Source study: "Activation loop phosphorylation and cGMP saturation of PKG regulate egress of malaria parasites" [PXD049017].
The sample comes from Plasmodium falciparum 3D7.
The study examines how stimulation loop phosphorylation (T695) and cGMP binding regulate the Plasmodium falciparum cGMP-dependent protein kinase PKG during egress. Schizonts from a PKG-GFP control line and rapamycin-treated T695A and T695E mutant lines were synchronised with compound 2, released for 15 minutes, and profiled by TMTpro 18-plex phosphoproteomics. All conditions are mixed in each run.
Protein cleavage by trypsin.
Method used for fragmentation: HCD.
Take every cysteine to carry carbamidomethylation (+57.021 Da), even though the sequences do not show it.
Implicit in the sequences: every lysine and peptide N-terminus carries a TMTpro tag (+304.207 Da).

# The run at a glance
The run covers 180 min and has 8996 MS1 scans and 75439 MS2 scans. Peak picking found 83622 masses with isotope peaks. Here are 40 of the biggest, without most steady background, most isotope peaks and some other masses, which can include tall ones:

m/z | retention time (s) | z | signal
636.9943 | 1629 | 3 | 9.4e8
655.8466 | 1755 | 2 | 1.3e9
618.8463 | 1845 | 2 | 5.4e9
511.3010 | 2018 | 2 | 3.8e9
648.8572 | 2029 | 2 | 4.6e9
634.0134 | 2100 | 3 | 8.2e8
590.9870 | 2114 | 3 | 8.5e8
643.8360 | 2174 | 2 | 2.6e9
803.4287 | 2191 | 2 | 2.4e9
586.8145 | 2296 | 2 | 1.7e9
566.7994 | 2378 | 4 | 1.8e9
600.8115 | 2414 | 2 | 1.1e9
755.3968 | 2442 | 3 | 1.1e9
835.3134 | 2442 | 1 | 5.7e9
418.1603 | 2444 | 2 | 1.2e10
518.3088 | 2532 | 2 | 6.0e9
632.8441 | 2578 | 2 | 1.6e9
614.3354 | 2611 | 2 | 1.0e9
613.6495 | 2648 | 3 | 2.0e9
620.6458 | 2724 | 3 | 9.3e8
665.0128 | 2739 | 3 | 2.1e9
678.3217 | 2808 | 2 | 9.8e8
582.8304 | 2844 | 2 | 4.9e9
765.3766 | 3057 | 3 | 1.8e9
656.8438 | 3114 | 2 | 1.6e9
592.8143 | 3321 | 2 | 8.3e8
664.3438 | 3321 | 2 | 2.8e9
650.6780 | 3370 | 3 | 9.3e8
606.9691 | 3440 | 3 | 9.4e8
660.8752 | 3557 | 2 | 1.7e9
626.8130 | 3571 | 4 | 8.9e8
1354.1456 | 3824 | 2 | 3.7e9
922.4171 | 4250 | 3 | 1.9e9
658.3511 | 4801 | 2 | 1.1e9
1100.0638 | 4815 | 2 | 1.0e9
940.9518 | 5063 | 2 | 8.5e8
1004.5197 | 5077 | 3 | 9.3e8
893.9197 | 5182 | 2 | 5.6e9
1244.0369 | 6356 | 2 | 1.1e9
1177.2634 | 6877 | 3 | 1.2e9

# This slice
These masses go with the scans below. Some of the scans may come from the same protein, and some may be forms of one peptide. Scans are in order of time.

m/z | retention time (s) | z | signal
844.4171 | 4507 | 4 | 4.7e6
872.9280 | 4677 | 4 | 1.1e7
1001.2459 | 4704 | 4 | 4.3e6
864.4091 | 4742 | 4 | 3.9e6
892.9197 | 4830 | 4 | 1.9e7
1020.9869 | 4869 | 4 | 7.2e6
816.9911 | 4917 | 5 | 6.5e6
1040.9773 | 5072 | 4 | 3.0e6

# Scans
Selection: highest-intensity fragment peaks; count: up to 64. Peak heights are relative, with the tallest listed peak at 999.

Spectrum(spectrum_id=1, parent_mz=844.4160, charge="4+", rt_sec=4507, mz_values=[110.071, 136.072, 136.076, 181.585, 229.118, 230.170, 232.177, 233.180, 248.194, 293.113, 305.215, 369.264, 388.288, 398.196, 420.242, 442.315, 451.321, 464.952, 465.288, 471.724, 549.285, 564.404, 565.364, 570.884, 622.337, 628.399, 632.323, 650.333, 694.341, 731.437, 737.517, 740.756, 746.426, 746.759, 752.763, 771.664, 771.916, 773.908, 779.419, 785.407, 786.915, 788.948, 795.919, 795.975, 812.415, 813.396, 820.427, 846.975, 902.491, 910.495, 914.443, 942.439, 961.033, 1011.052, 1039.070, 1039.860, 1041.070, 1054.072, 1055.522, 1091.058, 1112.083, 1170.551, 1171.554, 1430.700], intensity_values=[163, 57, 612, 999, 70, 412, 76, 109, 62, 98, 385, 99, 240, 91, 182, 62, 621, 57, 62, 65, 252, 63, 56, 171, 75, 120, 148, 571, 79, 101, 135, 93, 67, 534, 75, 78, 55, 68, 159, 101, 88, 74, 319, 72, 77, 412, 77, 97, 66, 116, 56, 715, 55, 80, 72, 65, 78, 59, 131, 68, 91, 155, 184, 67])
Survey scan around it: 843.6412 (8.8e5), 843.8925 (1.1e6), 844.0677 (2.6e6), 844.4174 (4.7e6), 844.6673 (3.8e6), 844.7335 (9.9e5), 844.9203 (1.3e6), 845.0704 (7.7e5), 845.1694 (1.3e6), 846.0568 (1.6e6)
First choice: DETYEIDSTVENDS[Phospho]HDGSLKK (98%)
Protein: Pre-mRNA-processing-splicing factor 8, putative (PF3D7_0405400, Q8I1X5)
Assigned peaks: 110.071: immonium H | 136.076: immonium Y | 229.118: internal ID | 293.113: internal YE | 305.215: tag ion | 420.242: b1 | 442.315: y2²⁺ | 451.321: y1 | 464.952: y7³⁺ | 465.288: y7³⁺+i | 549.285: b2 | 570.884: y5²⁺ | 622.337: a3 | 628.399: y6²⁺ | 632.323: b3-H2O | 650.333: b3 | 731.437: y8-H3PO4²⁺ | 771.916: y8-NH3²⁺ | 785.407: a4 | 788.948: y9-H3PO4²⁺ | 813.396: b4 | 910.495: y11-H3PO4²⁺ | 914.443: a5 | 942.439: b5 | 1054.072: y14-H3PO4²⁺ | 1055.522: b6 | 1170.551: b7 | 1171.554: b7+i

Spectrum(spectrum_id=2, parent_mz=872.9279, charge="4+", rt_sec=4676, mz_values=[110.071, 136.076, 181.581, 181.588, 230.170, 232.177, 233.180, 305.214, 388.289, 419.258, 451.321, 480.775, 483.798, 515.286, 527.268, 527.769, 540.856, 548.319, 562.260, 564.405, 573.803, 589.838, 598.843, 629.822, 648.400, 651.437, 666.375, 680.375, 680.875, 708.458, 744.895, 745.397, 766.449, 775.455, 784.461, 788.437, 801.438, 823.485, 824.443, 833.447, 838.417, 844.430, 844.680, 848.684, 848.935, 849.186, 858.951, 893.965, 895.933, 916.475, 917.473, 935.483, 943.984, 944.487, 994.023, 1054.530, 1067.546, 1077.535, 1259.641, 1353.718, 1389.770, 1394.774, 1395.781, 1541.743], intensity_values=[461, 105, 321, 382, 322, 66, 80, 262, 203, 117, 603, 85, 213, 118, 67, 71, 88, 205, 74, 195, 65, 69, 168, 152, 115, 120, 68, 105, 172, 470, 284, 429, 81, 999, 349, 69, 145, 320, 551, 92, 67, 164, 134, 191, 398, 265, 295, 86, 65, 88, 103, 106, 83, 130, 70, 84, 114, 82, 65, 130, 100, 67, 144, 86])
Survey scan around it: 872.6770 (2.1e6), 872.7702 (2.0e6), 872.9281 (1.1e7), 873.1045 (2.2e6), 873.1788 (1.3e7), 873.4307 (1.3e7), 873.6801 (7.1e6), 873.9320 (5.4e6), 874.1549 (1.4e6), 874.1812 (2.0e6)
First choice: NKDETYEIDSTVENDS[Phospho]HDGSLK (90%) / NKDETYEIDS[Phospho]TVENDSHDGSLK (5%)
Too few site-determining ions to place the modification firmly.
Protein: Pre-mRNA-processing-splicing factor 8, putative (PF3D7_0405400, Q8I1X5)
Assigned peaks (first sequence): 110.071: immonium H | 136.076: immonium Y | 305.214: tag ion | 419.258: b1 | 451.321: y1 | 480.775: y6²⁺ | 483.798: b3²⁺ | 515.286: y7-H3PO4²⁺ | 548.319: b4²⁺ | 564.405: y2 | 589.838: b5-H2O²⁺ | 598.843: b5²⁺ | 629.822: y9-H3PO4²⁺ | 651.437: y3 | 680.375: b6²⁺ | 680.875: b6²⁺+i | 708.458: y4 | 744.895: b7²⁺ | 745.397: b7²⁺+i | 801.438: b8²⁺ | 823.485: y5 | 858.951: b9²⁺ | 943.984: b11-H2O²⁺ | 944.487: b11-NH3²⁺

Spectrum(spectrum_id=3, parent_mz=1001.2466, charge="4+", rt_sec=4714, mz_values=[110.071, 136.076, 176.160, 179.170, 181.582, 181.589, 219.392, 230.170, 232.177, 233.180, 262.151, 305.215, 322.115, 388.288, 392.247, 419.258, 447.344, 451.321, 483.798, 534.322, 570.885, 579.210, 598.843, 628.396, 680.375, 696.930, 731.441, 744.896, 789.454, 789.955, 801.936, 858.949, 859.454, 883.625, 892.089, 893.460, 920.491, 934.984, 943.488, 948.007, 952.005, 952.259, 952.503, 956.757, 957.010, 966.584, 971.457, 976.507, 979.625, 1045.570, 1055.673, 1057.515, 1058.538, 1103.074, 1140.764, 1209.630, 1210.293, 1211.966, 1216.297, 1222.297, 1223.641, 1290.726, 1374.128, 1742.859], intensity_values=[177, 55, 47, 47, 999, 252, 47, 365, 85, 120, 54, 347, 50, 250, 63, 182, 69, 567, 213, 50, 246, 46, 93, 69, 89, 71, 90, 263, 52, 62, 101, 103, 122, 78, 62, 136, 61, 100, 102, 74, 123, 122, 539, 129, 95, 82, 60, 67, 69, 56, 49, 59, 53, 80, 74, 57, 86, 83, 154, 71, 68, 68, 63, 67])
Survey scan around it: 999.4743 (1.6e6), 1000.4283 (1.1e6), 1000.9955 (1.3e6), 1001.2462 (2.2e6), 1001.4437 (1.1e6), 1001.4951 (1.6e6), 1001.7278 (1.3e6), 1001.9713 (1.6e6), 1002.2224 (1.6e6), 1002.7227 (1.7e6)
First choice: NKDETYEIDS[Phospho]TVENDS[Phospho]HDGSLKK via the M+1 peak (90%) / NKDETYEIDS[Phospho]T[Phospho]VENDSHDGSLKK via the M+1 peak (5%)
Too few site-determining ions to place the modification firmly.
Protein: Pre-mRNA-processing-splicing factor 8, putative (PF3D7_0405400, Q8I1X5)
Assigned peaks (first sequence): 110.071: immonium H | 136.076: immonium Y | 305.215: tag ion | 419.258: b1 | 451.321: y1 | 483.798: b3²⁺ | 570.885: y5²⁺ | 598.843: b5²⁺ | 628.396: y6²⁺ | 680.375: b6²⁺ | 696.930: y7²⁺ | 731.441: y8-H3PO4²⁺ | 744.896: b7²⁺ | 858.949: b9²⁺ | 859.454: b9²⁺+i | 883.625: y2 | 893.460: b10-H3PO4²⁺ | 966.584: b3 | 976.507: precursor-H3PO4⁴⁺ | 1140.764: y5 | 1742.859: y22-H3PO4²⁺

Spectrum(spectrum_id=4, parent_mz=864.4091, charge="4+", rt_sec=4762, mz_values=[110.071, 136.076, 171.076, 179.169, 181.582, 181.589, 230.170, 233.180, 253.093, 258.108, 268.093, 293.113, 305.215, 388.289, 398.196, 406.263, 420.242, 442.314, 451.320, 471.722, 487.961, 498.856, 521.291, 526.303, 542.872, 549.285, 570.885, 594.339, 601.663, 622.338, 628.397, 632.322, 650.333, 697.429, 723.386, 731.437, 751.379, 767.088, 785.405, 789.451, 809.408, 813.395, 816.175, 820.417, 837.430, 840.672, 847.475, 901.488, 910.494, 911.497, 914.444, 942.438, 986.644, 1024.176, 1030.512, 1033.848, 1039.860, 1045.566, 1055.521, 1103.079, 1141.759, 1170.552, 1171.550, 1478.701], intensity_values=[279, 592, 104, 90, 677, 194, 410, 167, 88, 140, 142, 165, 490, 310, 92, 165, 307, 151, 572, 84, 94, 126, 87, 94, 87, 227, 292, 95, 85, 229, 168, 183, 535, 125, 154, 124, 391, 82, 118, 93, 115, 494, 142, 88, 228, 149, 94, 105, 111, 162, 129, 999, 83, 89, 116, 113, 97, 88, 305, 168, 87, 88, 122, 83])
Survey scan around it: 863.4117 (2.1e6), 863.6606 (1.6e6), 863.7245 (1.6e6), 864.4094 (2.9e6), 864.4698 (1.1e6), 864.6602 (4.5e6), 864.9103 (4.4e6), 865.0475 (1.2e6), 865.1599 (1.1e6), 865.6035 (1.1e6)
Against scan 1, this peptide measures about 79.97 Da heavier. Recurring here: scan 1's b4, b5, b6, b7, y1, y2²⁺, y5²⁺ and y6²⁺.
First choice: DETYEIDS[Phospho]TVENDS[Phospho]HDGSLKK (60%) / DETYEIDST[Phospho]VENDS[Phospho]HDGSLKK (35%)
Too few site-determining ions to place the modification firmly.
Protein: Pre-mRNA-processing-splicing factor 8, putative (PF3D7_0405400, Q8I1X5)
Assigned peaks (first sequence): 110.071: immonium H | 136.076: immonium Y | 253.093: internal HD | 293.113: internal YE | 305.215: tag ion | 420.242: b1 | 442.314: y2²⁺ | 451.320: y1 | 498.856: y3²⁺ | 521.291: a2 | 549.285: b2 | 570.885: y5²⁺ | 622.338: a3 | 628.397: y6²⁺ | 632.322: b3-H2O | 650.333: b3 | 731.437: y8-H3PO4²⁺ | 785.405: a4 | 813.395: b4 | 910.494: y11-H3PO4²⁺ | 914.444: a5 | 942.438: b5 | 1055.521: b6 | 1170.552: b7 | 1171.550: b7+i

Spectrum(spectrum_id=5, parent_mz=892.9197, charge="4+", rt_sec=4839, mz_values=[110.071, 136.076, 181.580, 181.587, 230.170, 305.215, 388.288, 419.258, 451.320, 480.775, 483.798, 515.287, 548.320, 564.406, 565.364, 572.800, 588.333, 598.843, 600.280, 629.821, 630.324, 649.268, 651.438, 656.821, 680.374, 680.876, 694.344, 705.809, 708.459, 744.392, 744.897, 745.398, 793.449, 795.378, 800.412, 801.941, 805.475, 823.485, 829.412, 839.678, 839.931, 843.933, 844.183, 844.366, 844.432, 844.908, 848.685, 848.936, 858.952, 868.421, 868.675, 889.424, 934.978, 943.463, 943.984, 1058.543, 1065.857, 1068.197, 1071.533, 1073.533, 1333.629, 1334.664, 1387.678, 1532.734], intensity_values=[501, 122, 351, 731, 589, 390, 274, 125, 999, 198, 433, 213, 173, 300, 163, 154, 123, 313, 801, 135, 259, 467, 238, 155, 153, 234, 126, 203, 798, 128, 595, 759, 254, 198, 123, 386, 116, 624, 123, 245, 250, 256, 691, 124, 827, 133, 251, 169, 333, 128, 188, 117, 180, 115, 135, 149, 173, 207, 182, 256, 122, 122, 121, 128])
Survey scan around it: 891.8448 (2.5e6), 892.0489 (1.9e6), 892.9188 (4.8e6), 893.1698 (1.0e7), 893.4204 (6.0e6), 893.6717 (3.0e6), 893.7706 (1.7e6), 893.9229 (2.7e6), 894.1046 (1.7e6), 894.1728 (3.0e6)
Against scan 2, the neutral mass is about 79.97 Da heavier. Shared peaks include scan 2's b7²⁺, b9²⁺, y1, y2, y3, y4, y5 and y6²⁺.
First choice: NKDETYEIDS[Phospho]TVENDS[Phospho]HDGSLK (65%) / NKDETYEIDST[Phospho]VENDS[Phospho]HDGSLK (30%)
Too few site-determining ions to place the modification firmly.
Protein: Pre-mRNA-processing-splicing factor 8, putative (PF3D7_0405400, Q8I1X5)
Assigned peaks (first sequence): 110.071: immonium H | 136.076: immonium Y | 305.215: tag ion | 419.258: b1 | 451.320: y1 | 480.775: y6²⁺ | 483.798: b3²⁺ | 515.287: y7-H3PO4²⁺ | 548.320: b4²⁺ | 564.406: y2 | 572.800: y8-H3PO4²⁺ | 598.843: b5²⁺ | 629.821: y9-H3PO4²⁺ | 651.438: y3 | 680.374: b6²⁺ | 680.876: b6²⁺+i | 694.344: y10-H3PO4²⁺ | 708.459: y4 | 744.897: b7²⁺ | 745.398: b7²⁺+i | 805.475: y5-H2O | 823.485: y5 | 858.952: b9²⁺ | 868.421: precursor-H3PO4⁴⁺ | 868.675: precursor-H3PO4⁴⁺+i | 943.984: b11-H3PO4²⁺ | 1387.678: y10-H3PO4

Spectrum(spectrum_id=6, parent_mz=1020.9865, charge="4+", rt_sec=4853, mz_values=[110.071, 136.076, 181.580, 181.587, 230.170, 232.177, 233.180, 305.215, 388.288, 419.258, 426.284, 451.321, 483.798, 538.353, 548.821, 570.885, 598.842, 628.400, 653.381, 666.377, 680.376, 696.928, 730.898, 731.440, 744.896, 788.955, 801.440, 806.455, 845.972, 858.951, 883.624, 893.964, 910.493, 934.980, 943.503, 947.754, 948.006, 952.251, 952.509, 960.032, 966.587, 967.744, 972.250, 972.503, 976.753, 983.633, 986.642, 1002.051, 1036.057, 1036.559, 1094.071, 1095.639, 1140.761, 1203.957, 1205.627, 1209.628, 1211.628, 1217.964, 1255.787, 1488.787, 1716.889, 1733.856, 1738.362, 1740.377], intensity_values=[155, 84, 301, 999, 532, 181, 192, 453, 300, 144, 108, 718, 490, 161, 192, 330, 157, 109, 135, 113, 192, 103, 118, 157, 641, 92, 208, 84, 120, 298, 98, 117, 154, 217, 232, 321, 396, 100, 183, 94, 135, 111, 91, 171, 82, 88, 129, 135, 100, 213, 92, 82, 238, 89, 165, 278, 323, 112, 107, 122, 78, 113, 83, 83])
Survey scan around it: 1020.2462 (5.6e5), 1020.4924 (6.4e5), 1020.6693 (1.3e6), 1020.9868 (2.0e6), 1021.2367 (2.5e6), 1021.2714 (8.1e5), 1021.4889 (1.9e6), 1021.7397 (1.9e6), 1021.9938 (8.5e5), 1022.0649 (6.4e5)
Relative to scan 2, the neutral mass is about 592.23 Da heavier. Recurring here: that scan's b1, b3²⁺, b5²⁺, b6²⁺, b7²⁺, b8²⁺, b9²⁺ and y1.
First choice: NKDETYEIDS[Phospho]T[Phospho]VENDS[Phospho]HDGSLKK (98%)
Protein: Pre-mRNA-processing-splicing factor 8, putative (PF3D7_0405400, Q8I1X5)
Assigned peaks: 110.071: immonium H | 136.076: immonium Y | 305.215: tag ion | 419.258: b1 | 426.284: b2²⁺ | 451.321: y1 | 483.798: b3²⁺ | 570.885: y5²⁺ | 598.842: b5²⁺ | 628.400: y6²⁺ | 680.376: b6²⁺ | 696.928: y7²⁺ | 731.440: y8-H3PO4²⁺ | 744.896: b7²⁺ | 788.955: y9-H3PO4²⁺ | 801.440: b8²⁺ | 845.972: y10-H3PO4²⁺ | 858.951: b9²⁺ | 883.624: y2 | 910.493: y11-H3PO4²⁺ | 960.032: y12-H3PO4²⁺ | 966.587: b3 | 1095.639: b4 | 1140.761: y5 | 1255.787: y6 | 1488.787: b7 | 1716.889: b9

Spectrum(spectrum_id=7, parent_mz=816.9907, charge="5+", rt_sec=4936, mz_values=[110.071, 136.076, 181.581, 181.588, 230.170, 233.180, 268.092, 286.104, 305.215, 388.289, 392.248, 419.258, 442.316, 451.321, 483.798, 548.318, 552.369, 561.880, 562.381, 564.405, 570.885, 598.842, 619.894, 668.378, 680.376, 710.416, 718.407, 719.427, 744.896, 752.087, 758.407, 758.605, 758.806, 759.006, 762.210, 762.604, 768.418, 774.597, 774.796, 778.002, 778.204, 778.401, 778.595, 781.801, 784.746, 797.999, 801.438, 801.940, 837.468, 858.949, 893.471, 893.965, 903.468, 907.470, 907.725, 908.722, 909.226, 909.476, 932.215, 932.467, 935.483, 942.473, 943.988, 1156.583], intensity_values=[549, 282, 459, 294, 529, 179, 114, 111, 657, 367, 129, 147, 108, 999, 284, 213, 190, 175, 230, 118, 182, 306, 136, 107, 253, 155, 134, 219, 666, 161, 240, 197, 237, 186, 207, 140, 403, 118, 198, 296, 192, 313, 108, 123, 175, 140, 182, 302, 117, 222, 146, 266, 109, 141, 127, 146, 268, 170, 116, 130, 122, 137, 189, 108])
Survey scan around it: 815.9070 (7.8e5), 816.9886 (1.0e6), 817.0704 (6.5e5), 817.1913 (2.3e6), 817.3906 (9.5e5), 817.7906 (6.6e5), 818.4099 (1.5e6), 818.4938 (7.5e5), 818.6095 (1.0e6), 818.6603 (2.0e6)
The same neutral mass as scan 6, in a different charge state. A modification may sit on another residue here, which would move the fragments between the two sites. The peaks in common include scan 6's b1, b3²⁺, b5²⁺, b6²⁺, b7²⁺, b8²⁺, b9²⁺ and y1.
First choice: NKDETYEIDS[Phospho]TVENDS[Phospho]HDGS[Phospho]LKK (70%) / NKDETYEIDST[Phospho]VENDS[Phospho]HDGS[Phospho]LKK (20%)
Too few site-determining ions to place the modification firmly.
Protein: Pre-mRNA-processing-splicing factor 8, putative (PF3D7_0405400, Q8I1X5)
Assigned peaks (first sequence): 110.071: immonium H | 136.076: immonium Y | 305.215: tag ion | 419.258: b1 | 442.316: y2²⁺ | 451.321: y1 | 483.798: b3²⁺ | 548.318: b4²⁺ | 561.880: y5-H3PO4²⁺ | 562.381: y5-H3PO4²⁺+i | 598.842: b5²⁺ | 668.378: y6²⁺ | 680.376: b6²⁺ | 744.896: b7²⁺ | 801.438: b8²⁺ | 801.940: b8²⁺+i | 858.949: b9²⁺ | 893.471: b10-H3PO4²⁺ | 893.965: b10-H3PO4²⁺+i | 943.988: b11-H3PO4²⁺

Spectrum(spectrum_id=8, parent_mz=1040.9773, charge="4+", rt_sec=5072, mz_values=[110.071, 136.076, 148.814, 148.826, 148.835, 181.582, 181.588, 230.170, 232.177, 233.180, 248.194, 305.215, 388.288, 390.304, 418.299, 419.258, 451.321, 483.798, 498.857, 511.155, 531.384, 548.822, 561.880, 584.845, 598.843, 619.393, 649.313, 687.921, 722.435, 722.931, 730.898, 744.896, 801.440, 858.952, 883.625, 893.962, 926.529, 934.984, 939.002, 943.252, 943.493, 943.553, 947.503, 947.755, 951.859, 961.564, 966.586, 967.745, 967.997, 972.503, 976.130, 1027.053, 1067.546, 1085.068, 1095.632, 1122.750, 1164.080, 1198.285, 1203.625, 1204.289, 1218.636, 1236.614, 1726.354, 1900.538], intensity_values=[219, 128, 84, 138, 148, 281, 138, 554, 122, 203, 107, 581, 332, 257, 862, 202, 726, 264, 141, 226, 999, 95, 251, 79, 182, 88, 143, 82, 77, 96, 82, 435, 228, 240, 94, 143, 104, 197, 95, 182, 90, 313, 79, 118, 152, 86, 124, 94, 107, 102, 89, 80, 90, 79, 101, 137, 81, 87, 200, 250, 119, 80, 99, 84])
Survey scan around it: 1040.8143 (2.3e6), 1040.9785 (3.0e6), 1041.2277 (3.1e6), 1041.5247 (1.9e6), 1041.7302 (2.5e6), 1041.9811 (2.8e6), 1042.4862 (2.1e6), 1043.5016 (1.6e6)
Against scan 6, the neutral mass is about 79.96 Da heavier. The peaks in common include that scan's b3²⁺, b4, b5²⁺, b7²⁺, b8²⁺, b9²⁺, y1 and y2.
First choice: NKDETYEIDS[Phospho]T[Phospho]VENDS[Phospho]HDGS[Phospho]LKK (85%)
Protein: Pre-mRNA-processing-splicing factor 8, putative (PF3D7_0405400, Q8I1X5)
Assigned peaks: 110.071: immonium H | 136.076: immonium Y | 305.215: tag ion | 419.258: b1 | 451.321: y1 | 483.798: b3²⁺ | 498.857: y3²⁺ | 561.880: y5-H3PO4²⁺ | 598.843: b5²⁺ | 619.393: y6-H3PO4²⁺ | 687.921: y7-H3PO4²⁺ | 744.896: b7²⁺ | 801.440: b8²⁺ | 858.952: b9²⁺ | 883.625: y2 | 966.586: b3 | 1095.632: b4 | 1122.750: y5-H3PO4

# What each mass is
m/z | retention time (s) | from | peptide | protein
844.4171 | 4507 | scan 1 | DETYEIDSTVENDS[Phospho]HDGSLKK | Pre-mRNA-processing-splicing factor 8, putative (Q8I1X5)
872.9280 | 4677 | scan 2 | NKDETYEIDSTVENDS[Phospho]HDGSLK (site uncertain) | Pre-mRNA-processing-splicing factor 8, putative (Q8I1X5)
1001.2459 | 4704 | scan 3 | NKDETYEIDS[Phospho]TVENDS[Phospho]HDGSLKK via the M+1 peak (site uncertain) | Pre-mRNA-processing-splicing factor 8, putative (Q8I1X5)
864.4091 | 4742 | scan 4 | DETYEIDS[Phospho]TVENDS[Phospho]HDGSLKK (site uncertain) | Pre-mRNA-processing-splicing factor 8, putative (Q8I1X5)
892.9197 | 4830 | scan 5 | NKDETYEIDS[Phospho]TVENDS[Phospho]HDGSLK (site uncertain) | Pre-mRNA-processing-splicing factor 8, putative (Q8I1X5)
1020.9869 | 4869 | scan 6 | NKDETYEIDS[Phospho]T[Phospho]VENDS[Phospho]HDGSLKK | Pre-mRNA-processing-splicing factor 8, putative (Q8I1X5)
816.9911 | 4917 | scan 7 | NKDETYEIDS[Phospho]TVENDS[Phospho]HDGS[Phospho]LKK (site uncertain) | Pre-mRNA-processing-splicing factor 8, putative (Q8I1X5)
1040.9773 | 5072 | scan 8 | NKDETYEIDS[Phospho]T[Phospho]VENDS[Phospho]HDGS[Phospho]LKK | Pre-mRNA-processing-splicing factor 8, putative (Q8I1X5)

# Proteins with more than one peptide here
- Scans 1, 2, 3, 4, 5, 6, 7 and 8: 3 peptides of Pre-mRNA-processing-splicing factor 8, putative (PF3D7_0405400, Q8I1X5). These scans cover residues 842-864 of its 3136 residues.